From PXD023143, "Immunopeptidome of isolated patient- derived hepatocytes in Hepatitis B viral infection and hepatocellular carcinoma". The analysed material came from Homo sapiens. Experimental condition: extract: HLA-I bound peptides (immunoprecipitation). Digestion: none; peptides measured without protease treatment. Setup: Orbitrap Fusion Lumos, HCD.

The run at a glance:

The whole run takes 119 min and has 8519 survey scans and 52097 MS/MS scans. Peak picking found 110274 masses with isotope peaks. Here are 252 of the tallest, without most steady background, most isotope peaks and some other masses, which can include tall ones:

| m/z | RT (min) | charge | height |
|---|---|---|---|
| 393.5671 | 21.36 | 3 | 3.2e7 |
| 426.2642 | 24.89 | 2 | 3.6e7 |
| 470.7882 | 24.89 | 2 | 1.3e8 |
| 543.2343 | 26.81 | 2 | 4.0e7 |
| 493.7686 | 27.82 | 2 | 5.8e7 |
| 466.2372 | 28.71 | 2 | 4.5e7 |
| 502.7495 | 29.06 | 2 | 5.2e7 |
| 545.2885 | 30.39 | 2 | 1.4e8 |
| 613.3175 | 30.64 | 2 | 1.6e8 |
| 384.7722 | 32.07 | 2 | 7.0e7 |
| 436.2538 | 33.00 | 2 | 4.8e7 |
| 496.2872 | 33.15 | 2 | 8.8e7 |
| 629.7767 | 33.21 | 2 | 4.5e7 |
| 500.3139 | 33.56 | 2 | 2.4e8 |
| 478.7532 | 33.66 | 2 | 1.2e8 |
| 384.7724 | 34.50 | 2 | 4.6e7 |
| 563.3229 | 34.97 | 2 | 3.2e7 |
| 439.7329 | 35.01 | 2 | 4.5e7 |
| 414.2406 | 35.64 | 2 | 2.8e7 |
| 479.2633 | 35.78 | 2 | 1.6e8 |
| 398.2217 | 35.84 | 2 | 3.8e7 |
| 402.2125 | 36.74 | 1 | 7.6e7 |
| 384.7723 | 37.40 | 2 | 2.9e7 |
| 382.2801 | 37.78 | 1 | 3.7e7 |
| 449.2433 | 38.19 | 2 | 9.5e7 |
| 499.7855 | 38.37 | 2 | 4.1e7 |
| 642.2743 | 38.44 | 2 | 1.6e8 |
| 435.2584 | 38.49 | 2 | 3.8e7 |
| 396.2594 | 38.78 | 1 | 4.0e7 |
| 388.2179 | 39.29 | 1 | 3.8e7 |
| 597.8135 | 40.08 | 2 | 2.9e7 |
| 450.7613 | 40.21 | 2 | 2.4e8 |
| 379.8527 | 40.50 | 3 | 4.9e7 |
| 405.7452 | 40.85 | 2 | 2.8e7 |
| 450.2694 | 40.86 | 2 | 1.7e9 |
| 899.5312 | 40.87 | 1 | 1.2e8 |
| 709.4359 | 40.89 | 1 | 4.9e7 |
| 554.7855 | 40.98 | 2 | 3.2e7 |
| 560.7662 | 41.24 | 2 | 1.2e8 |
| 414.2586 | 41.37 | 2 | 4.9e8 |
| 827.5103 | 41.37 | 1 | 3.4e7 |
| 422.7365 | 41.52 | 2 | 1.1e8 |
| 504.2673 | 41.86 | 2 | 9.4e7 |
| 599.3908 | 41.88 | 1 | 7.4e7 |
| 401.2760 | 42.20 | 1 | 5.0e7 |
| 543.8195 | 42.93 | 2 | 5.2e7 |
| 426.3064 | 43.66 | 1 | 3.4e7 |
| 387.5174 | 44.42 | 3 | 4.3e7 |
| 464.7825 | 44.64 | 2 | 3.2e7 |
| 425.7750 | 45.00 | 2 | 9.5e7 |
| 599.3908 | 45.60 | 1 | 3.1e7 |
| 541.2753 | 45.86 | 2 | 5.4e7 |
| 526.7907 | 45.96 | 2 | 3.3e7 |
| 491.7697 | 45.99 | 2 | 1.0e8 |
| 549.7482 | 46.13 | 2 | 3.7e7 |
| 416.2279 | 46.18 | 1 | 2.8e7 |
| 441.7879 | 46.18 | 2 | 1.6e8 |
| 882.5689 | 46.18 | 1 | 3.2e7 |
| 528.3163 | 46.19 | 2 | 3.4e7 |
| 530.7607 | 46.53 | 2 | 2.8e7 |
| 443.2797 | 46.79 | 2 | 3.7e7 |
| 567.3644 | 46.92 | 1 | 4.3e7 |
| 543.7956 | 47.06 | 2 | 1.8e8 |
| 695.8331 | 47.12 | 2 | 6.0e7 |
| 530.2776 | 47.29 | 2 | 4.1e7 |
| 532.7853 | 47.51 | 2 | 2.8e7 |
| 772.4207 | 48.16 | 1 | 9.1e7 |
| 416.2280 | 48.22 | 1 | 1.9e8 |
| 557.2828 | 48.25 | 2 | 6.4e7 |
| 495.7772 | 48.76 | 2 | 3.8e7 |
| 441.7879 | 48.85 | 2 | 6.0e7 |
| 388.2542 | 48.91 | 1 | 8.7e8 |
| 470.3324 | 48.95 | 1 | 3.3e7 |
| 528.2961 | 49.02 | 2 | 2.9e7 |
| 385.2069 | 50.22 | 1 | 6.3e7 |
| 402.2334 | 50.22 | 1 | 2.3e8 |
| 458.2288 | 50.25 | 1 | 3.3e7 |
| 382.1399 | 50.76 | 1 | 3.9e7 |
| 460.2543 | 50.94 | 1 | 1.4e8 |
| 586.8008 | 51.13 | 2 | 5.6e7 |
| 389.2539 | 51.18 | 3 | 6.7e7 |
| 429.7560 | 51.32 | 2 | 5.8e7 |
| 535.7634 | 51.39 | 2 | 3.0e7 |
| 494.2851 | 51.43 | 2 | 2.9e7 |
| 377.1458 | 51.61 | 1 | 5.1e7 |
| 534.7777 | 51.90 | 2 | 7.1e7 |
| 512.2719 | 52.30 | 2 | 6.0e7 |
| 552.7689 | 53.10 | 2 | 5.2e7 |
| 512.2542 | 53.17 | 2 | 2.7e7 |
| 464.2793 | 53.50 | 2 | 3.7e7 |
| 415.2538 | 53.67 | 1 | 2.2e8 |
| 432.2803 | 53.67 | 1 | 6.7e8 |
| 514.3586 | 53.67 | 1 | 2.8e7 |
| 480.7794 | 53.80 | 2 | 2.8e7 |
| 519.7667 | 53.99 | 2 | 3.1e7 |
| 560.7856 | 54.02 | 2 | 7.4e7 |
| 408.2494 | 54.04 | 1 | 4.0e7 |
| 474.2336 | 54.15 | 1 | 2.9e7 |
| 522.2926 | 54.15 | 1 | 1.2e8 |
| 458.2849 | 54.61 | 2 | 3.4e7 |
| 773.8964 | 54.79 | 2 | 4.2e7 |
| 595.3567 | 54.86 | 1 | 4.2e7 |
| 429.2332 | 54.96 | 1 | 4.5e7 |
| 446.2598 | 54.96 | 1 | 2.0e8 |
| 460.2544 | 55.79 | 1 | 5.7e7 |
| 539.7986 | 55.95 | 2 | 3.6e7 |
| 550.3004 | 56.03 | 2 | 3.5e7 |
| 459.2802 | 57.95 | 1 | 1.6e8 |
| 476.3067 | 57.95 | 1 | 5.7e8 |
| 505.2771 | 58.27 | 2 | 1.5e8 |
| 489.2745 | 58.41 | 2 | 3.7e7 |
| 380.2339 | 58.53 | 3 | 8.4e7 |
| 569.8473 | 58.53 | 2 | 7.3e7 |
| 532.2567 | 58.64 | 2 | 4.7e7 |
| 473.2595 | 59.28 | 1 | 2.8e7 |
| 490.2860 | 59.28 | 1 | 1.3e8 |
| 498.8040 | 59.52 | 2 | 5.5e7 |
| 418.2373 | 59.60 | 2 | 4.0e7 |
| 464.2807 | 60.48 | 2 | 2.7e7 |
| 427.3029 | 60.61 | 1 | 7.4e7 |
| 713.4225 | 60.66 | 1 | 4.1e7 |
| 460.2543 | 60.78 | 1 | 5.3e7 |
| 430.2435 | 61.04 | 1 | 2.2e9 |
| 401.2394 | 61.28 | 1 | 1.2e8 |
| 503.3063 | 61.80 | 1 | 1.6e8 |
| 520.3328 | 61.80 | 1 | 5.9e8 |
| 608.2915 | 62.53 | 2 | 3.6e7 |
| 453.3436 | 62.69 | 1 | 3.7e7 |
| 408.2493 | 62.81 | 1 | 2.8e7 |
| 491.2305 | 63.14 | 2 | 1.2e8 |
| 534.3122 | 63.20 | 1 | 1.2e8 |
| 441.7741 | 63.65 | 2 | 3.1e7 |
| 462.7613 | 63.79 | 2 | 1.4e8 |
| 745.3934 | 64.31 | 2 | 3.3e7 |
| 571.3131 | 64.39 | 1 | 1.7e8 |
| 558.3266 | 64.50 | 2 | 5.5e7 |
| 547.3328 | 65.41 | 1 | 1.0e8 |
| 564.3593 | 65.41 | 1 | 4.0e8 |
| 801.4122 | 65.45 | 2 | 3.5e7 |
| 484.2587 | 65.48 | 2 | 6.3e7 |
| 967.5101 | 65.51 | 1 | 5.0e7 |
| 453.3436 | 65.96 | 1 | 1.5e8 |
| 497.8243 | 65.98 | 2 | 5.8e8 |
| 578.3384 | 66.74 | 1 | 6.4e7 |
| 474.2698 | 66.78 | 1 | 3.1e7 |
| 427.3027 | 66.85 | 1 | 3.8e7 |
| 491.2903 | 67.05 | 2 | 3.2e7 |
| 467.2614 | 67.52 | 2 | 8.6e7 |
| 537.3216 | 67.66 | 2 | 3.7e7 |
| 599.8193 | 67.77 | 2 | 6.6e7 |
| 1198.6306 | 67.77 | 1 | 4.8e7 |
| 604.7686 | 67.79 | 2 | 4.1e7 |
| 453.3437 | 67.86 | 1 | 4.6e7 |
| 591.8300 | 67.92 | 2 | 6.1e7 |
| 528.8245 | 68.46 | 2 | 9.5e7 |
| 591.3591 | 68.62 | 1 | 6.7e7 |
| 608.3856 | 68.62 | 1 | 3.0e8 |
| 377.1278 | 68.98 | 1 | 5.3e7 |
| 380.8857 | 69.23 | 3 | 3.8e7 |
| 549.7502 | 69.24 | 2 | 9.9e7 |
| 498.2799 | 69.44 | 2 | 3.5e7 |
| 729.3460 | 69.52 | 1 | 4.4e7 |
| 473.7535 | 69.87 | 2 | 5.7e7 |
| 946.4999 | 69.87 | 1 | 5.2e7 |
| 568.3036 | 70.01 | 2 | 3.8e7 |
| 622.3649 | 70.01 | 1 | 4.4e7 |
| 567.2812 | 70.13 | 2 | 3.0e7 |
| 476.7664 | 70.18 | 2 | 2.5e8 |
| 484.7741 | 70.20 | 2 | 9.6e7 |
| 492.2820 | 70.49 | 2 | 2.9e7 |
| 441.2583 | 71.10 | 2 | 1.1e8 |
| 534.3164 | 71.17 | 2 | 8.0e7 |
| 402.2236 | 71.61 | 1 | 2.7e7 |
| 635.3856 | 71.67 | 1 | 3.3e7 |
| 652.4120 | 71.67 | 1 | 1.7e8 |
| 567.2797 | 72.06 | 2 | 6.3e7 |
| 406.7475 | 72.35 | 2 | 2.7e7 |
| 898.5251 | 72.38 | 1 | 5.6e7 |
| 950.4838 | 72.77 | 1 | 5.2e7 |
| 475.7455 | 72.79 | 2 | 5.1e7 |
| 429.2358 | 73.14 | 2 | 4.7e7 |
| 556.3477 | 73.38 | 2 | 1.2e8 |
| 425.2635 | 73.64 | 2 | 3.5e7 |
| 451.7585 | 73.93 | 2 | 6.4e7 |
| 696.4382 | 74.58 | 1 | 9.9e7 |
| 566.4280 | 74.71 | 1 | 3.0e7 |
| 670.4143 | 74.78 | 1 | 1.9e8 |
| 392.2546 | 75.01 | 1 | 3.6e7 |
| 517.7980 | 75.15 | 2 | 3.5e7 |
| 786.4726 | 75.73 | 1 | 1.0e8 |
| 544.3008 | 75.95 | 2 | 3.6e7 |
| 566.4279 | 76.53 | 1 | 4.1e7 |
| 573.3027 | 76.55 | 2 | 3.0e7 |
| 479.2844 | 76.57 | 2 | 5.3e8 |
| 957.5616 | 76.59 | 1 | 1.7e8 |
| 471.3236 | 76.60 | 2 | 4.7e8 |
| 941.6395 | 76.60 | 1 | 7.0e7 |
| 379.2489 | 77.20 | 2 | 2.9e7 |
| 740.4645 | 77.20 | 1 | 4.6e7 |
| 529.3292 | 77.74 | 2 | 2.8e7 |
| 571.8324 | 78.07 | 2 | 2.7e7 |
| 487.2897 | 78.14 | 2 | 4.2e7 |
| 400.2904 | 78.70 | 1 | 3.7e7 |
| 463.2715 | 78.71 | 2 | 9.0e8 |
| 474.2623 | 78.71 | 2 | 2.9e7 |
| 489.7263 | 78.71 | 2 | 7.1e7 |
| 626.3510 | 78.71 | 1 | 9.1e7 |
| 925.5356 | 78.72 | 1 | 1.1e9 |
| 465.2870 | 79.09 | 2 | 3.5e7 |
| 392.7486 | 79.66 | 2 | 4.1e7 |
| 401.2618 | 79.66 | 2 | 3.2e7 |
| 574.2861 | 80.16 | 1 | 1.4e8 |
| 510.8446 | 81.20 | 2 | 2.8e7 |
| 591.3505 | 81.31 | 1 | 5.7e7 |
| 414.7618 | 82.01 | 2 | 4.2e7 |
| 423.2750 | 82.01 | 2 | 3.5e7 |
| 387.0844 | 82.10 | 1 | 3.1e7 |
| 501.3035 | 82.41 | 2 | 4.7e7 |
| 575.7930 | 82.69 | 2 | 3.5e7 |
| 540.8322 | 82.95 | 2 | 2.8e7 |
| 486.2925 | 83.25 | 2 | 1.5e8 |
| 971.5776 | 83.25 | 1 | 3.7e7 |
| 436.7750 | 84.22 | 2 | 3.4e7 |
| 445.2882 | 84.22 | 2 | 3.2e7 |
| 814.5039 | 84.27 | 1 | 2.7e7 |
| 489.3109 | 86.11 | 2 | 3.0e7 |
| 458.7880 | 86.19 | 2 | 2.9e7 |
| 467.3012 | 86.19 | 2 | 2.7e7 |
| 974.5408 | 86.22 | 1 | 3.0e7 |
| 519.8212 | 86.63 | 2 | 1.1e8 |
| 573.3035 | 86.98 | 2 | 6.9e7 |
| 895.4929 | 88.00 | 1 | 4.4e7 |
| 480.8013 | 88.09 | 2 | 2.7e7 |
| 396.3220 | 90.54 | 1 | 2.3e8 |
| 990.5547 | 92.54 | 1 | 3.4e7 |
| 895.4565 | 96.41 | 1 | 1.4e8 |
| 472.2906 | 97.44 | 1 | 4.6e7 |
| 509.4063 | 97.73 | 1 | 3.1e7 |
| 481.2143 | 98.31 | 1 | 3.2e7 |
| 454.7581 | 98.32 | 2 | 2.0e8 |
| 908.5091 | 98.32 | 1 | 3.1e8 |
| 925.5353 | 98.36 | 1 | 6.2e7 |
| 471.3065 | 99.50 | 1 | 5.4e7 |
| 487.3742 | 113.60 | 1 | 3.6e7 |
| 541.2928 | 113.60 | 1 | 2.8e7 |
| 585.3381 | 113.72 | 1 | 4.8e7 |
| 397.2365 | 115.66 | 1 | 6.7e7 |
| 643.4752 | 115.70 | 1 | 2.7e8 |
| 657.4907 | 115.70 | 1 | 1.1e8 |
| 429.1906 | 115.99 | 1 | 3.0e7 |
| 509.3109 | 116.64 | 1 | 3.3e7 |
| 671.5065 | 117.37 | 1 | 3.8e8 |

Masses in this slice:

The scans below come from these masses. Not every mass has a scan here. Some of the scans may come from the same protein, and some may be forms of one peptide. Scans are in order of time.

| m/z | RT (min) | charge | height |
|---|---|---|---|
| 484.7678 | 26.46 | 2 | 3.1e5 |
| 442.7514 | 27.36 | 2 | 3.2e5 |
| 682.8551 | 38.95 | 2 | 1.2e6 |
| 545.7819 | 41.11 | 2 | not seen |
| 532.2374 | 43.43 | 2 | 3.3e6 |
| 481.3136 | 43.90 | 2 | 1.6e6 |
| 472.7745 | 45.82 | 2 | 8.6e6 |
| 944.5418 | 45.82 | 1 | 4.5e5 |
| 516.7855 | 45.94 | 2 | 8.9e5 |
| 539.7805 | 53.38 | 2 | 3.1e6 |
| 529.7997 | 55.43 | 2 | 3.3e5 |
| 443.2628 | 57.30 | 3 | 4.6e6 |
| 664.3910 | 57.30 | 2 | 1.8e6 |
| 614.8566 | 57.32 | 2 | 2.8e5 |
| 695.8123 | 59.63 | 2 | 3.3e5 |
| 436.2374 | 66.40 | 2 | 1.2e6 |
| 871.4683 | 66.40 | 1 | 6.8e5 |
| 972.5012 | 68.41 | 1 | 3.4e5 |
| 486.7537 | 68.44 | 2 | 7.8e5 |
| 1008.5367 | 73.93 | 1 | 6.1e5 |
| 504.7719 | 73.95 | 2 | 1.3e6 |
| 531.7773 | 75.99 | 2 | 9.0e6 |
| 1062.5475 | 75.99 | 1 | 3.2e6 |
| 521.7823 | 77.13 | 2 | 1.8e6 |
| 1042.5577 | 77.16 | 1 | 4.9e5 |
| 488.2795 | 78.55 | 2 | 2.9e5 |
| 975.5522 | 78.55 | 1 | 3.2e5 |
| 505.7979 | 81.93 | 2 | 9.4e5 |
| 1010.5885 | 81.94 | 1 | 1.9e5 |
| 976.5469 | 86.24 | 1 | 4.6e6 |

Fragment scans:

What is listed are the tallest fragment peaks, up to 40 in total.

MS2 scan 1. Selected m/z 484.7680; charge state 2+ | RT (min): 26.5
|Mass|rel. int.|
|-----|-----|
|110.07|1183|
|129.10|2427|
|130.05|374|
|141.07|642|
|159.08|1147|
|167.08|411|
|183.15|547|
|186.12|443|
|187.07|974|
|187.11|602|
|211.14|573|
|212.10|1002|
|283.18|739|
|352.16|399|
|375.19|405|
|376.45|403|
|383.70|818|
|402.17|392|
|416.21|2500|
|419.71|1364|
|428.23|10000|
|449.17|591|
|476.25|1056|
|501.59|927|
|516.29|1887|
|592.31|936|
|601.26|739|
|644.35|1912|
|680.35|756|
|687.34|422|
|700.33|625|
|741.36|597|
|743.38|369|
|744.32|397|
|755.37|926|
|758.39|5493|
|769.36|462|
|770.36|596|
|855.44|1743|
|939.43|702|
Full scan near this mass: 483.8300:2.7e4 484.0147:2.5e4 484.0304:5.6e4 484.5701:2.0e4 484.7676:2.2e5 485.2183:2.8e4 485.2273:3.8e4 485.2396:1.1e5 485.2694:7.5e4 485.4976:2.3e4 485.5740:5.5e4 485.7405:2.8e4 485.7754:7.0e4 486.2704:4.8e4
Best hit: LPNQARAQA, 99%
Assigned peaks:
a2 183.15
b2 211.14
int PN 212.10
y8-NH3++ 419.71
y8++ 428.23
prec-NH3++ 476.25
y5 516.29
y6 644.35
y7-NH3 741.36
y7 758.39
y8 855.44

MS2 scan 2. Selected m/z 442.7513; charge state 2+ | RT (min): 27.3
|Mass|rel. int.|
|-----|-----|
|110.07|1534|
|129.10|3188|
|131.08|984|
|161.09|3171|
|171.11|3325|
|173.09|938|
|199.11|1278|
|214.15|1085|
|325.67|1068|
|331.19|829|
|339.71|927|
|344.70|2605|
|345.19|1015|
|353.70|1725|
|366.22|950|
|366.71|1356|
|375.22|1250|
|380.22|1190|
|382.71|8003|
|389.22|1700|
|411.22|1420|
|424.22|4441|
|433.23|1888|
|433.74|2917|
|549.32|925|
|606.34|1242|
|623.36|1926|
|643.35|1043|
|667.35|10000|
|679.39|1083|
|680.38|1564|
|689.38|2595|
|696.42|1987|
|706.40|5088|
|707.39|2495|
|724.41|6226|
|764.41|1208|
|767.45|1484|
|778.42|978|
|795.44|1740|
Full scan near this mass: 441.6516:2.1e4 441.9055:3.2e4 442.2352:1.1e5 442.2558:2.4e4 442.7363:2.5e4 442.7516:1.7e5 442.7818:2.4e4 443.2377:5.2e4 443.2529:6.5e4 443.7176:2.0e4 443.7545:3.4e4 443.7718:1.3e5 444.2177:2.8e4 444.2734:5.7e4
Best hit: QLRPAGTAA, 99%
Assigned peaks:
y2 161.09
a2 214.15
b7-H2O++ 353.70
b8-H2O++ 389.22
prec-H2O++ 433.74
b5-NH3 549.32
b6-NH3 606.34
b6 623.36
y7 643.35
a7 696.42
b7-H2O 706.40
b7 724.41
a8 767.45
b8-NH3 778.42
b8 795.44

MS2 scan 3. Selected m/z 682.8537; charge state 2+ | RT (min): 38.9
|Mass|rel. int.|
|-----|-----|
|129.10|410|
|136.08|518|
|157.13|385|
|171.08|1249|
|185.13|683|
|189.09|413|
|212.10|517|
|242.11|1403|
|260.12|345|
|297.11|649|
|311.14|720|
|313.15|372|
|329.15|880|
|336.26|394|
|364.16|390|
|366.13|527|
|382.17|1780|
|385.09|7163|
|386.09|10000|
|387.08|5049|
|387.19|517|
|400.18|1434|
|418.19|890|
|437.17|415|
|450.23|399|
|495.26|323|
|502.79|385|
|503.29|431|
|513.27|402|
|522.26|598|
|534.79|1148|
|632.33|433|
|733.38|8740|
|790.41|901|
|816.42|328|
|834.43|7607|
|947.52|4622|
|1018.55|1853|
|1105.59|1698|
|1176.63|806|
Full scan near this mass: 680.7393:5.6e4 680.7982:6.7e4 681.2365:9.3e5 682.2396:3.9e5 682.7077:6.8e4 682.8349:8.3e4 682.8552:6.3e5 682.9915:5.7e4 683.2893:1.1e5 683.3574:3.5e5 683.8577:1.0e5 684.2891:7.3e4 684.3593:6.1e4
Best hit: no confident match

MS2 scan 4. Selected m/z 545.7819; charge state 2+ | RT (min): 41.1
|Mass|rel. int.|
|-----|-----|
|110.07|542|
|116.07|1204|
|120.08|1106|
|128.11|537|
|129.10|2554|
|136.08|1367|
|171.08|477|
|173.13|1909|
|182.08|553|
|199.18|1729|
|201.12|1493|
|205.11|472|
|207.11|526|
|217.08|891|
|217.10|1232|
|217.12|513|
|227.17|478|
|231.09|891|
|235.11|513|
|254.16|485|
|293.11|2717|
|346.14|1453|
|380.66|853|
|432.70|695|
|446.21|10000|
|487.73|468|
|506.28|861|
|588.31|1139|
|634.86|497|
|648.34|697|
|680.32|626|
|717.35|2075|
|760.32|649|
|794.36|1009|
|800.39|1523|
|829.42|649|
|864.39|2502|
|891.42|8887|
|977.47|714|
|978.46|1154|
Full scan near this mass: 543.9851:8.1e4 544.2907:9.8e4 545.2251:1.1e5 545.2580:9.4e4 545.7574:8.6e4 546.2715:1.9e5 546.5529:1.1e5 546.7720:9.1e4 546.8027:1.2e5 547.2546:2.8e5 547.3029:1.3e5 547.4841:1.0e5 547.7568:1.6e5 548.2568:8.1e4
Best hit: LLM[Oxidation]ENAERV, 99%
Assigned peaks:
a2 199.18
b2 227.17
y7++ 432.70
y5 588.31
y6 717.35
y7-CH4SO 800.39
y7 864.39
y8 977.47

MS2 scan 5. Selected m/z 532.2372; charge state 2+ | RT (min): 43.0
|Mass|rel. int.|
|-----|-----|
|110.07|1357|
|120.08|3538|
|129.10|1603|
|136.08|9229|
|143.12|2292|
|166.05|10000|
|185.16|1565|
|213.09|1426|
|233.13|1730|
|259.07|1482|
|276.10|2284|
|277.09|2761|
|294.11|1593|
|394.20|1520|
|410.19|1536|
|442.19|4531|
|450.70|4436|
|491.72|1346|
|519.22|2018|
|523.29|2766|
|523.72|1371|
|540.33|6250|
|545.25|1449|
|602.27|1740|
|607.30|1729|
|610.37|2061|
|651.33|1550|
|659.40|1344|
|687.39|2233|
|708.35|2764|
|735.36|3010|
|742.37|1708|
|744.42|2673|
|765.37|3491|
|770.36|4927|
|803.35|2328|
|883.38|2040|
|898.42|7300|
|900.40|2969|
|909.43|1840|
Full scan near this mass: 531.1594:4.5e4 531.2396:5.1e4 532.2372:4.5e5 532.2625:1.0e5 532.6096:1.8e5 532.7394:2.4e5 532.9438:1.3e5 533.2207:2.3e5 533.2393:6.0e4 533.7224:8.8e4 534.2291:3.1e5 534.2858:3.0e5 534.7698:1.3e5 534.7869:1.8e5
Best hit: YPFHGPAQM[Oxidation], 99%
Assigned peaks:
imm H 110.07
imm F 120.08
imm Y 136.08
y1 166.05
a2 233.13
y2-H2O 276.10
y2-NH3 277.09
y2 294.11
y8-NH3++ 442.19
y8++ 450.70
y5 519.22
prec-NH3++ 523.72
b4 545.25
b5 602.27
int PFHGPA 607.30
a7 742.37
b7 770.36
y7 803.35
y8-NH3 883.38
b8 898.42
y8 900.40

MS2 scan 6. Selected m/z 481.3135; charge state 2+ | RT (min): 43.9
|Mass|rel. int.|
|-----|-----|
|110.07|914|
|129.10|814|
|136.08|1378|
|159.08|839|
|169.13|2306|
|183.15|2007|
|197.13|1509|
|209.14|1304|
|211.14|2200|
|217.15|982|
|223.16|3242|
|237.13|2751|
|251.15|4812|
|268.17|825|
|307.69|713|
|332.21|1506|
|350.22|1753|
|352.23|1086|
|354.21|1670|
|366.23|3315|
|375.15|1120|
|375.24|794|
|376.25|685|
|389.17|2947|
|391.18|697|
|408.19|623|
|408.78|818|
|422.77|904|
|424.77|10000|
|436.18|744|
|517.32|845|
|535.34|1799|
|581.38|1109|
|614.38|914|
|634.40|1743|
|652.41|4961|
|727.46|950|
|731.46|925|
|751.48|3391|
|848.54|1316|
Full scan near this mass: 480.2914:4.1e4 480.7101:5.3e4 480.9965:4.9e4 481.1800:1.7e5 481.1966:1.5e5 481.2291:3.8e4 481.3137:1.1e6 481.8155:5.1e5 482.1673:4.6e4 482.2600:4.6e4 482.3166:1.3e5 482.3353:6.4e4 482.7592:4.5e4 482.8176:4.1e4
Best hit: LPVAVKHVV, 99%
Assigned peaks:
imm H 110.07
int PV-CO 169.13
a2 183.15
int PV 197.13
int HV-CO 209.14
b2 211.14
y2 217.15
int HV 237.13
int PVA 268.17
y3 354.21
y7++ 376.25
b8++ 422.77
y8++ 424.77
y5 581.38
y6 652.41
b7-H2O 727.46
y7 751.48
y8 848.54

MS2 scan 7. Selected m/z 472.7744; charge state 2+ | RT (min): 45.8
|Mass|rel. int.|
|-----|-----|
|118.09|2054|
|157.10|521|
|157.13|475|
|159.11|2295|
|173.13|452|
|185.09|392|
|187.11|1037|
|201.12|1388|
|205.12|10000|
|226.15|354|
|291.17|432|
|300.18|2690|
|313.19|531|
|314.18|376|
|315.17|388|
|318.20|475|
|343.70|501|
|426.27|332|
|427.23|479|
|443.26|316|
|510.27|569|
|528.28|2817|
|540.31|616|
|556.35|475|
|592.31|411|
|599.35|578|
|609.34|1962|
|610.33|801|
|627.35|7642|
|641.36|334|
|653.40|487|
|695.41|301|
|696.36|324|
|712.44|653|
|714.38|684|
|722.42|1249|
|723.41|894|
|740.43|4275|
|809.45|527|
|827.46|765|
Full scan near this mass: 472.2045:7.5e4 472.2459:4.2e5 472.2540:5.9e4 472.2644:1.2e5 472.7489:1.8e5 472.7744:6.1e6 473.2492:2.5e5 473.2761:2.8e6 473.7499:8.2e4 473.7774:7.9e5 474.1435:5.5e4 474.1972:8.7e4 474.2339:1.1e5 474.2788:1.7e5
Best hit: SPKNTVISV, 99%
Assigned peaks:
y1 118.09
a2 157.10
int TV-CO 173.13
b2 185.09
y2-H2O 187.11
int TV 201.12
y2 205.12
int PK 226.15
b3 313.19
b6++ 314.18
int NTV 315.17
y3 318.20
b4 427.23
int KNTV 443.26
b5-H2O 510.27
b5 528.28
int PKNTV 540.31
a6 599.35
b6-H2O 609.34
b6-NH3 610.33
b6 627.35
int PKNTVI 653.40
a7 712.44
b7-H2O 722.42
b7-NH3 723.41
b7 740.43
b8-H2O 809.45
b8 827.46

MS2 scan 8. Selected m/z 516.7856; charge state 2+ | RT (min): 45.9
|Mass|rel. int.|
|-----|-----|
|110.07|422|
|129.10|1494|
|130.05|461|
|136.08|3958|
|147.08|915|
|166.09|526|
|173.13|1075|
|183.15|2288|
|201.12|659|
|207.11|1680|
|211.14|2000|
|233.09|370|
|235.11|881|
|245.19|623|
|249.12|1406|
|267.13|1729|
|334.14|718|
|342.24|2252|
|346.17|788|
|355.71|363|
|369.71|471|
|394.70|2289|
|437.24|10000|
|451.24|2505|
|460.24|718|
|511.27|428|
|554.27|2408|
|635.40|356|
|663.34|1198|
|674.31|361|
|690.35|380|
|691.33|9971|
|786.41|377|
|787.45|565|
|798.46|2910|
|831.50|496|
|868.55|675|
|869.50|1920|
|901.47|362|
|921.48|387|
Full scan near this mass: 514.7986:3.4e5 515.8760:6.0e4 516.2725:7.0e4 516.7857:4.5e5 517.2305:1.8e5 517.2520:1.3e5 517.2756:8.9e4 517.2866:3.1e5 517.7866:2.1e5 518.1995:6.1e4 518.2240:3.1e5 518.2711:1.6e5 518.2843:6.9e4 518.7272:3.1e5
Best hit: YAYRHPLI, 99%
Assigned peaks:
imm H 110.07
imm Y 136.08
int PL-CO 183.15
a2 207.11
int PL 211.14
b2 235.11
y2 245.19
y3 342.24
b5++ 346.17
b6++ 394.70
b7++ 451.24
b4 554.27
y5 635.40
a5 663.34
b5-NH3 674.31
b5 691.33
y6 798.46
y7 869.50
b7 901.47

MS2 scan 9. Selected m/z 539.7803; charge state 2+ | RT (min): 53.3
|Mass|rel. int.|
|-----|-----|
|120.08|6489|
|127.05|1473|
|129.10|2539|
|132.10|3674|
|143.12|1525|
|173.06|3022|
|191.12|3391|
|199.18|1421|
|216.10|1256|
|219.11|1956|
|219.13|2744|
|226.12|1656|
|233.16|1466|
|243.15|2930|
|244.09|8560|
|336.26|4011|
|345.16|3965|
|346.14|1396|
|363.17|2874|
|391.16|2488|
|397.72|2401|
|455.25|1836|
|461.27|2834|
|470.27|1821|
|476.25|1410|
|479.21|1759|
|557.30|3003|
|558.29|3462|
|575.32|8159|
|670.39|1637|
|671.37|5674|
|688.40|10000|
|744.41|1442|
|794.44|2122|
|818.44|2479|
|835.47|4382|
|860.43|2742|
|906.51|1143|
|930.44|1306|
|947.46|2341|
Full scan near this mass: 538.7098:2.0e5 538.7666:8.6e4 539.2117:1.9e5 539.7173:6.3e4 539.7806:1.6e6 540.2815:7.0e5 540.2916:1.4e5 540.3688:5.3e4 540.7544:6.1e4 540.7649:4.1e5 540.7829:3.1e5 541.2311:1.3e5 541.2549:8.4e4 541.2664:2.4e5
Best hit: GDAFLNKNSI, 99%
Assigned peaks:
imm F 120.08
y1 132.10
b2 173.06
int AF-CO 191.12
a3 216.10
int AF 219.11
y2 219.13
int NK 243.15
b3 244.09
a4 363.17
b4 391.16
y4 461.27
int LNKN 470.27
y5-H2O 557.30
y5-NH3 558.29
y5 575.32
y6-H2O 670.39
y6-NH3 671.37
y6 688.40
y7-NH3 818.44
y7 835.47
b8 860.43
y8 906.51
b9-NH3 930.44
b9 947.46

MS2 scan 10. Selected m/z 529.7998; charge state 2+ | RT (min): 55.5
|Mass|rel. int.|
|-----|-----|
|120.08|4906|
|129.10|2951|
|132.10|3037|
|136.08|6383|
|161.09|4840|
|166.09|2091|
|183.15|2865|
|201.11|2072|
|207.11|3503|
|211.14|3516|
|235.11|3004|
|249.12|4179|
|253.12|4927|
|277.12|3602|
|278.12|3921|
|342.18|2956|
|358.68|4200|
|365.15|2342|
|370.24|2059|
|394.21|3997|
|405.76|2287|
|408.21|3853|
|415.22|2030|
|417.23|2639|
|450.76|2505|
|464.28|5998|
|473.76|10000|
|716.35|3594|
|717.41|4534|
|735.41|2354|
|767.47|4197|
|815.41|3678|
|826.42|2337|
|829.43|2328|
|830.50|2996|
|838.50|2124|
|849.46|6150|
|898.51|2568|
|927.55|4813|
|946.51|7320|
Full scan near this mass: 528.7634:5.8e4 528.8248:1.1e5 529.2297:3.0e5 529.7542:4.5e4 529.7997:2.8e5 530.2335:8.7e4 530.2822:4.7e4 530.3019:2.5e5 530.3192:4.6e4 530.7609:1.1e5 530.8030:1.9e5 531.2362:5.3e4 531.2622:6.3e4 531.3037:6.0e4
Best hit: MPLLKSEVAA, 90%
Assigned peaks:
y2 161.09
a2 201.11
b3 342.18
y9++ 464.28
y7 717.41
y8 830.50
b8 898.51
y9 927.55

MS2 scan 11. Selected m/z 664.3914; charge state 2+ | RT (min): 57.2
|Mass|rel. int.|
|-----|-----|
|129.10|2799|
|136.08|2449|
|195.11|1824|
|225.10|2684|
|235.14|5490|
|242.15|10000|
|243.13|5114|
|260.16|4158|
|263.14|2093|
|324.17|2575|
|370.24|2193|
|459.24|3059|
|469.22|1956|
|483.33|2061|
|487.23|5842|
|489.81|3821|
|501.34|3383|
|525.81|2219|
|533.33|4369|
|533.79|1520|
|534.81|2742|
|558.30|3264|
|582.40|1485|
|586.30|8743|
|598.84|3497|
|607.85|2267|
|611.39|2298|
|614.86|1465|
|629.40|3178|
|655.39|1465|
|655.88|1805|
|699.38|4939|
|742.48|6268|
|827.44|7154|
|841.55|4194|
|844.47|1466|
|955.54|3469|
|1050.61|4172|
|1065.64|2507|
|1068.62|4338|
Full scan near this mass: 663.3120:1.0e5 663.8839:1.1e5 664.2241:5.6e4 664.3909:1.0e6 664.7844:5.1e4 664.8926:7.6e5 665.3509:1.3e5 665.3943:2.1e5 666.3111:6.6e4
Best hit: VYSHVIQKLQL, 99%
Assigned peaks:
imm Y 136.08
int SH 225.10
a2 235.14
y2-H2O 242.15
y2-NH3 243.13
y2 260.16
b2 263.14
int SHV 324.17
int IQK 370.24
a4 459.24
b4-H2O 469.22
y4-H2O 483.33
b4 487.23
y8++ 489.81
y4 501.34
b9-H2O++ 525.81
y9++ 533.33
b9++ 534.81
a5 558.30
b5 586.30
b10++ 598.84
y10++ 614.86
y5 629.40
prec-H2O++ 655.39
prec-NH3++ 655.88
b6 699.38
y6 742.48
b7 827.44
y7 841.55
b8 955.54
b9-H2O 1050.61
y9 1065.64
b9 1068.62

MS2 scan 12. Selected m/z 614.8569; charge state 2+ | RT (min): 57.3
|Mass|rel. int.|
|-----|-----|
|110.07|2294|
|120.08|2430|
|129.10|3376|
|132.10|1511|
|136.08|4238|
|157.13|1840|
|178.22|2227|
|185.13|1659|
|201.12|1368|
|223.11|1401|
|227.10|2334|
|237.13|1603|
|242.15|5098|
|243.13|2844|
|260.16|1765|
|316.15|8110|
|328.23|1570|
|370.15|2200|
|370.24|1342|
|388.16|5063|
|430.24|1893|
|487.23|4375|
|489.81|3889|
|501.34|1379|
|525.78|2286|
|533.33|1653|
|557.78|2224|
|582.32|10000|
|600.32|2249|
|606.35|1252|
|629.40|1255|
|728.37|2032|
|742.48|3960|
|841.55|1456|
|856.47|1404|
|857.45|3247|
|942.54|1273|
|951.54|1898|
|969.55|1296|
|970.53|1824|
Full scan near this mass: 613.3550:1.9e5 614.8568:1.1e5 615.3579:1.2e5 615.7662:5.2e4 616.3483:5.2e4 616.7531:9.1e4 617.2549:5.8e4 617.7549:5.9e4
Compared with scan 11, this peptide measures about 99.07 Da lighter. Recurring here: that scan's y2, y4, y5, y6, y7, y8++ and y9++. Moved by the same mass: that scan's b4 to 388.16 (b3 here), b5 to 487.23 (b4 here), b6 to 600.32 (b5 here), b7 to 728.37 (b6 here), b8 to 856.47 (b7 here).
Best hit: YSHVIQKLQL, 99%
Assigned peaks:
imm H 110.07
y1 132.10
imm Y 136.08
a2 223.11
int HV 237.13
y2-H2O 242.15
y2-NH3 243.13
y2 260.16
b3-H2O 370.15
int IQK 370.24
b3 388.16
b4 487.23
y8++ 489.81
y4 501.34
y9++ 533.33
b5 600.32
prec-NH3++ 606.35
y5 629.40
b6 728.37
y6 742.48
y7 841.55
b7 856.47
b8-H2O 951.54
b8 969.55

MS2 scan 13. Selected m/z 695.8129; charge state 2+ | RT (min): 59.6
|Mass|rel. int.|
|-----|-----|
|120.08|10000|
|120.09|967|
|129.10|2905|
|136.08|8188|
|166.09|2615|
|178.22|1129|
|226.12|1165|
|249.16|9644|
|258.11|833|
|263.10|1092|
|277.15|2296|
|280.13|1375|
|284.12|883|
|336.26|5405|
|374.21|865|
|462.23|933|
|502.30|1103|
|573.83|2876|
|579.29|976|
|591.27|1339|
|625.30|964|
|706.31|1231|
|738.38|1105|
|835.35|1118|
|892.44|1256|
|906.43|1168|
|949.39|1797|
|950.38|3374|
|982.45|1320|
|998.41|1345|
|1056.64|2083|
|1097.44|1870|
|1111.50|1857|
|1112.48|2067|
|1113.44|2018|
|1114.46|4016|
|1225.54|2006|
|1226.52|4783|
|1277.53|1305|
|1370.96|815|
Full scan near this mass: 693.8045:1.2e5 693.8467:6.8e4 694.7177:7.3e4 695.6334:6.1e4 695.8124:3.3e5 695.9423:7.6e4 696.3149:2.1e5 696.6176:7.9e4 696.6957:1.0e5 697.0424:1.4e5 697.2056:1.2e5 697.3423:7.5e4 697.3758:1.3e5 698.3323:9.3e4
Best hit: IYGEKFEDENF, 99%
Assigned peaks:
imm F 120.08
imm Y 136.08
y1 166.09
a2 249.16
y2-NH3 263.10
b2 277.15
y2 280.13
int GEKF 462.23
b6 738.38
b8 982.45
y9-NH3 1097.44
b9 1111.50
y9 1114.46
b10 1225.54
y10 1277.53

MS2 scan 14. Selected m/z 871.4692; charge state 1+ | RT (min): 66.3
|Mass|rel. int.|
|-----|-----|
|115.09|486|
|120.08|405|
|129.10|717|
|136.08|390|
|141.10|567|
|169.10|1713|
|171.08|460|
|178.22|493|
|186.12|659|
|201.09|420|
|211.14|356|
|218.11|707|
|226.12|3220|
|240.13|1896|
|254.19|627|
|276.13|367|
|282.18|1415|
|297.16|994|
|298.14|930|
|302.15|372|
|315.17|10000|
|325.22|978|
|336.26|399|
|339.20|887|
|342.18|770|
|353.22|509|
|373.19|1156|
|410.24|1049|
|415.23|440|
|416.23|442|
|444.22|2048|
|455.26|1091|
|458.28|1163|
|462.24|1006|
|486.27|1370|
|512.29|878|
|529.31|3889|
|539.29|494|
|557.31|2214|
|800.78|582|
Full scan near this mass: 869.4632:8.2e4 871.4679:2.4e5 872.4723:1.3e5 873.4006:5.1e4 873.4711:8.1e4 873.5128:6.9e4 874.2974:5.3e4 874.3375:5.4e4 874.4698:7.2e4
Best hit: APAIGFPQA, 99%
Assigned peaks:
imm F 120.08
a2 141.10
b2 169.10
y2 218.11
int PQ 226.12
b3 240.13
int PAI 282.18
y3-H2O 297.16
int GFP 302.15
y3 315.17
a4 325.22
int PAIG 339.20
b4 353.22
int FPQ 373.19
b5 410.24
int IGFP 415.23
y4-H2O 444.22
y4 462.24
int PAIGF 486.27
a6 529.31
b6-H2O 539.29
b6 557.31

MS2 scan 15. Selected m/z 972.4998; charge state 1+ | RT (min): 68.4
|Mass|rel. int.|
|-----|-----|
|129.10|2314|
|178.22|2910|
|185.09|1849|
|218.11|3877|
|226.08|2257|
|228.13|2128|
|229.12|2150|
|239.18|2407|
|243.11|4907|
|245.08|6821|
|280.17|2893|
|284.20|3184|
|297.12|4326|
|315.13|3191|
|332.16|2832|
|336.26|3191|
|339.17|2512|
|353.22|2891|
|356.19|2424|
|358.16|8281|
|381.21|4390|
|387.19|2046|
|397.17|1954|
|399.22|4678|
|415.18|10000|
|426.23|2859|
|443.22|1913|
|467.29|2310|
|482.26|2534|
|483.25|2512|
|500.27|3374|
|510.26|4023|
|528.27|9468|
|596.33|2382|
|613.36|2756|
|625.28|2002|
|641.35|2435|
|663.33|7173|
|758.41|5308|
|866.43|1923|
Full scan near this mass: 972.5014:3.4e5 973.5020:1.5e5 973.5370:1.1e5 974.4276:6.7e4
Best hit: GLIDELNQA, 99%
Assigned peaks:
y2 218.11
b3 284.20
y3 332.16
int LNQ 356.19
int IDE 358.16
b4-H2O 381.21
b4 399.22
a5 500.27
b5-H2O 510.26
b5 528.27
a6 613.36
b6 641.35
b8-NH3 866.43

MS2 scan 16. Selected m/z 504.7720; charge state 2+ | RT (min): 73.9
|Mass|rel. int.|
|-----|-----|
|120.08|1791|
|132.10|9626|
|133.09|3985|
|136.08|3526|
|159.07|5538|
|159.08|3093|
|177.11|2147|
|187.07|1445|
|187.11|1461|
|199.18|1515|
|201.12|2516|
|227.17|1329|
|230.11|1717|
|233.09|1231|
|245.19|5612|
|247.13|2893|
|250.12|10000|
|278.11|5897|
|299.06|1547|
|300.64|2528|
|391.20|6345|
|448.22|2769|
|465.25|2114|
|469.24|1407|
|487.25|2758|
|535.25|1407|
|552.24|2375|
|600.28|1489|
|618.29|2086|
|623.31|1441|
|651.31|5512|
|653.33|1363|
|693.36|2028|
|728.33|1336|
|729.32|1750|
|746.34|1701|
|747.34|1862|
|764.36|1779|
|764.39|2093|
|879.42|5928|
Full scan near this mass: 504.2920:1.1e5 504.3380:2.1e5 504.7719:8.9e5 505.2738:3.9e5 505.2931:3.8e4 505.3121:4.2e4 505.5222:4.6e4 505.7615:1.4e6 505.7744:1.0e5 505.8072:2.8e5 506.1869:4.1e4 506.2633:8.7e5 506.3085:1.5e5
Best hit: NYLGSTQLL, 99%
Assigned peaks:
y1 132.10
imm Y 136.08
y2-H2O 227.17
int TQ 230.11
y2 245.19
a2 250.12
b2 278.11
b3 391.20
b4 448.22
b5 535.25
b6-H2O 618.29
b7-H2O 746.34
b7 764.36
Likely also present: DALDHVIDI, 2+, precursor 505.76. Ions: b2 187.07, y2 247.13, b5 552.24, b6 651.31, b7 764.39, b8 879.42

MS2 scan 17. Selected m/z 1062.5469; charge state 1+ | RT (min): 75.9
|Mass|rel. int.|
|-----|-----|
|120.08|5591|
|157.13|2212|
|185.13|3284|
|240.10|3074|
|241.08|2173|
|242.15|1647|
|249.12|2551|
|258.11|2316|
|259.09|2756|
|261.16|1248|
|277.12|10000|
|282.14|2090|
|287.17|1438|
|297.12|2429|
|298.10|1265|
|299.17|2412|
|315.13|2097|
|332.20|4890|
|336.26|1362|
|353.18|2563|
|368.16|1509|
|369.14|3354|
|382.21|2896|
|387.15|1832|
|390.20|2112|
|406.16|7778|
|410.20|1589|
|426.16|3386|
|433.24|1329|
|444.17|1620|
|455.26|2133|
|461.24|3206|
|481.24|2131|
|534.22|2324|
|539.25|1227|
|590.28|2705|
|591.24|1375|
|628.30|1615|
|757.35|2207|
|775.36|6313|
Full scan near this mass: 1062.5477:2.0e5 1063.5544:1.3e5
Best hit: ALFEEQGIGV, 98%
Assigned peaks:
imm F 120.08
a2 157.13
b2 185.13
int EQG-H2O 297.12
int QGI 299.17
int EQG 315.13
b3 332.20
int EEQ-H2O 369.14
int EEQ 387.15
int LFE 390.20
int FEE 406.16
a4 433.24
int EEQG 444.17
b4 461.24
int FEEQ 534.22
b5 590.28
b7-H2O 757.35
b7 775.36

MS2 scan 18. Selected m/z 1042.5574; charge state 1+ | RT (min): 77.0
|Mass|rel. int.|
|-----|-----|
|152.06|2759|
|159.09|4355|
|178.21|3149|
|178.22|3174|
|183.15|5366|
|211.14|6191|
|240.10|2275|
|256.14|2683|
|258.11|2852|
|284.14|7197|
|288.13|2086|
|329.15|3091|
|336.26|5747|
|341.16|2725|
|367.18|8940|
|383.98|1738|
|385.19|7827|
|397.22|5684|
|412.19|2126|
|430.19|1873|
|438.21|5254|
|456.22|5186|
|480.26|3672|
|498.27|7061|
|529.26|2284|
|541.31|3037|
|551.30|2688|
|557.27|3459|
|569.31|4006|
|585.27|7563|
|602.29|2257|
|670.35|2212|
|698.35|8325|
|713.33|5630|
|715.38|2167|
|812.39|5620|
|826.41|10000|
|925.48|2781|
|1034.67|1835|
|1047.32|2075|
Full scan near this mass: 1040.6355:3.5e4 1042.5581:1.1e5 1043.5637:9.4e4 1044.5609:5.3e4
Best hit: LPWTAEQVV, 99%
Assigned peaks:
imm W 159.09
a2 183.15
b2 211.14
int AEQ 329.15
int PWT-H2O 367.18
int PWT 385.19
b3 397.22
int TAEQ 430.19
int PWTA 456.22
b4-H2O 480.26
b4 498.27
a5 541.31
b5-H2O 551.30
b5 569.31
int PWTAE 585.27
a6 670.35
b6 698.35
int PWTAEQ 713.33
b7 826.41
b8 925.48

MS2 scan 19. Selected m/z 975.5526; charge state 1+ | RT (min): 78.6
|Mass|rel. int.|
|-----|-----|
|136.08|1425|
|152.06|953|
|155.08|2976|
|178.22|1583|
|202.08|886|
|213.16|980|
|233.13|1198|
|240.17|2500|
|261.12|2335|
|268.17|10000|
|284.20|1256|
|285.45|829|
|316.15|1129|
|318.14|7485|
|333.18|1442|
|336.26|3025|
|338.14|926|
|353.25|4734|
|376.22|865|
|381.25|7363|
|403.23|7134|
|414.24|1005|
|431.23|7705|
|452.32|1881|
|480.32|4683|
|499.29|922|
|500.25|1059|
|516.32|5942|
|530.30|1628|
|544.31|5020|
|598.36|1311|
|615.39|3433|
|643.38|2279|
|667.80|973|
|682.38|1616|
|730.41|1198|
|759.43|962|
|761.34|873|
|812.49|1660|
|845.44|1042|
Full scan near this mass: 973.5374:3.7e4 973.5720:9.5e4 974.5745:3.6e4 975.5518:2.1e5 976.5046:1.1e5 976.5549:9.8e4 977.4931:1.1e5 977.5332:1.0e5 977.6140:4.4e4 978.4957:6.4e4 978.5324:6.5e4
Best hit: YPGIIVSNI, 99%
Assigned peaks:
imm Y 136.08
a2 233.13
b2 261.12
int PGI 268.17
int GII 284.20
b3 318.14
y3 333.18
int PGII 381.25
a4 403.23
y4-H2O 414.24
b4 431.23
int PGIIV 480.32
a5 516.32
b5 544.31
a6 615.39
b6 643.38
b7 730.41
y8 812.49

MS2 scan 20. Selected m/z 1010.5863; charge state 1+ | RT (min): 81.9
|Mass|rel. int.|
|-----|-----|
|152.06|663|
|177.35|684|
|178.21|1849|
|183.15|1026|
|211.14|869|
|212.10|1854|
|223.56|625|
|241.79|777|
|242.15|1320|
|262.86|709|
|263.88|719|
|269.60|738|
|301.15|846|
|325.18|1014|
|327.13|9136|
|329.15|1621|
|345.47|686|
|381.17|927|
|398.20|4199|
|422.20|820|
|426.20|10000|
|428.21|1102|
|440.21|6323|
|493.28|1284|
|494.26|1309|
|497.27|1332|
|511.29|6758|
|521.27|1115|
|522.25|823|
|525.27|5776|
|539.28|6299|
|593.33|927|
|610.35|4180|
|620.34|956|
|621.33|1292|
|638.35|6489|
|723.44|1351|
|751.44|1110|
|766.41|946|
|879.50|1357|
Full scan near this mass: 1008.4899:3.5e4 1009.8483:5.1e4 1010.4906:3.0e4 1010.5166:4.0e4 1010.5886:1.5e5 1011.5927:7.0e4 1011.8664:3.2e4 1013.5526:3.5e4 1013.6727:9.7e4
Best hit: LPNDVVLQI, 95%
Assigned peaks:
a2 183.15
b2 211.14
y2-H2O 242.15
b3 325.18
int PND 327.13
int NDV 329.15
b4-H2O 422.20
int PNDV 426.20
int NDVV 428.21
b4 440.21
a5 511.29
b5-H2O 521.27
b5-NH3 522.25
int PNDVV 525.27
b5 539.28
a6 610.35
b6-H2O 620.34
b6-NH3 621.33
b6 638.35
a7 723.44
b7 751.44
b8 879.50

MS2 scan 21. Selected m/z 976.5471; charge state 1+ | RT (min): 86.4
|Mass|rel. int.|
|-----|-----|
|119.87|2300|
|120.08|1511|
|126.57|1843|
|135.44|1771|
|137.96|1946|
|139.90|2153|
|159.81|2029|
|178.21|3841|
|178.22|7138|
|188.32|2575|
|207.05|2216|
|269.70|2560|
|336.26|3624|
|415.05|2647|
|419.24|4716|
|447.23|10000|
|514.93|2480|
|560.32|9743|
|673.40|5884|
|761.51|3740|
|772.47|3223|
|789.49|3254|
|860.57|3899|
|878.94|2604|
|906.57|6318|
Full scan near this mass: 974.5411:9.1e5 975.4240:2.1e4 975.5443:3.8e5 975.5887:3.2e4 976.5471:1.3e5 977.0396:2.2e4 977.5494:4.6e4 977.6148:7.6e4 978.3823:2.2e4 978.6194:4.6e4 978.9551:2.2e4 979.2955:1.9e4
Best hit: FGNKLLDAV, 90%
Assigned peaks:
imm F 120.08
a4 419.24
b4 447.23
b5 560.32
b6 673.40
y7 772.47

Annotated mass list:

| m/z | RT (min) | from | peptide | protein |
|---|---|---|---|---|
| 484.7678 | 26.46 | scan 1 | LPNQARAQA | PTBP3 |
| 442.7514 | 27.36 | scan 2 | QLRPAGTAA | KANK2 |
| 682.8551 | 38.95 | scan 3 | unlabelled | - |
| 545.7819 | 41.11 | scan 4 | LLM[Oxidation]ENAERV | INTS13 |
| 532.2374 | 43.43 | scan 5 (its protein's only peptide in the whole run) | YPFHGPAQM[Oxidation] | CRHBP (rests on one peptide) |
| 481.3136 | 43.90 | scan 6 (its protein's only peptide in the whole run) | LPVAVKHVV | PIM3 (rests on one peptide) |
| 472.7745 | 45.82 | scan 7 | SPKNTVISV | VCAM1 |
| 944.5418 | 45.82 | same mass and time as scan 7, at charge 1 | SPKNTVISV | VCAM1 |
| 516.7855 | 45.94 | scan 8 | YAYRHPLI | ADD3 |
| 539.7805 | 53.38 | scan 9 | GDAFLNKNSI | ABCA1 |
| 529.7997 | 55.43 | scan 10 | MPLLKSEVAA | EXOSC10 |
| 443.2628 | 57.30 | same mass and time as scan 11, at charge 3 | VYSHVIQKLQL | SDS |
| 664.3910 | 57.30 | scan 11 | VYSHVIQKLQL | SDS |
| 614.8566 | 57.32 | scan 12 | YSHVIQKLQL | SDS |
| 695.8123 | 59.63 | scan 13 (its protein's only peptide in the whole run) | IYGEKFEDENF | PPIA (or a close relative) (rests on one peptide) |
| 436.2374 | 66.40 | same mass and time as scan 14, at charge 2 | APAIGFPQA | PTBP3 |
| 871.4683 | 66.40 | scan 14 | APAIGFPQA | PTBP3 |
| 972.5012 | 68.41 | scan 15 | GLIDELNQA | ECHS1 |
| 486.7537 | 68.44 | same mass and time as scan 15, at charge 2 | GLIDELNQA | ECHS1 |
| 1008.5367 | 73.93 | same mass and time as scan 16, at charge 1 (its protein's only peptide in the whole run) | NYLGSTQLL | APBA1 (or a close relative) (rests on one peptide) |
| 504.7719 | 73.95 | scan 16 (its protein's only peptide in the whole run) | NYLGSTQLL | APBA1 (or a close relative) (rests on one peptide) |
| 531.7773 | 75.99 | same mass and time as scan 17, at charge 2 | ALFEEQGIGV | ABCA1 |
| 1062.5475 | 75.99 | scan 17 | ALFEEQGIGV | ABCA1 |
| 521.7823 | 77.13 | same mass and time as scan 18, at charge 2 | LPWTAEQVV | CKAP5 |
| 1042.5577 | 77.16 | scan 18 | LPWTAEQVV | CKAP5 |
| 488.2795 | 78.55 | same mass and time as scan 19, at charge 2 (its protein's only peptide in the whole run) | YPGIIVSNI | DHRS7 (rests on one peptide) |
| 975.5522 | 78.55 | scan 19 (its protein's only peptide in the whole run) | YPGIIVSNI | DHRS7 (rests on one peptide) |
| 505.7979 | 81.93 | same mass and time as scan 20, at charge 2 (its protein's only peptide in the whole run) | LPNDVVLQI | REPS1 (rests on one peptide) |
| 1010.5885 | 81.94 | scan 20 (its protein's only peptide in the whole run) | LPNDVVLQI | REPS1 (rests on one peptide) |
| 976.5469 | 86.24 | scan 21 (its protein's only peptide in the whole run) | FGNKLLDAV | TEX30 (rests on one peptide) |

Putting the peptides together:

- Scans 1 and 14: 2 peptides of Polypyrimidine tract-binding protein 3 (PTBP3, O95758). These scans cover residues 141-149 and 312-320 of its 552 residues.
- Scans 9 and 17: 2 peptides of Phospholipid-transporting ATPase ABCA1 (ABCA1, O95477). These scans cover residues 795-804 and 1968-1977 of its 2261 residues.
- Scans 11 and 12: 2 peptides of L-serine dehydratase/L-threonine deaminase (SDS, P20132). These scans cover residues 277-287 of its 328 residues.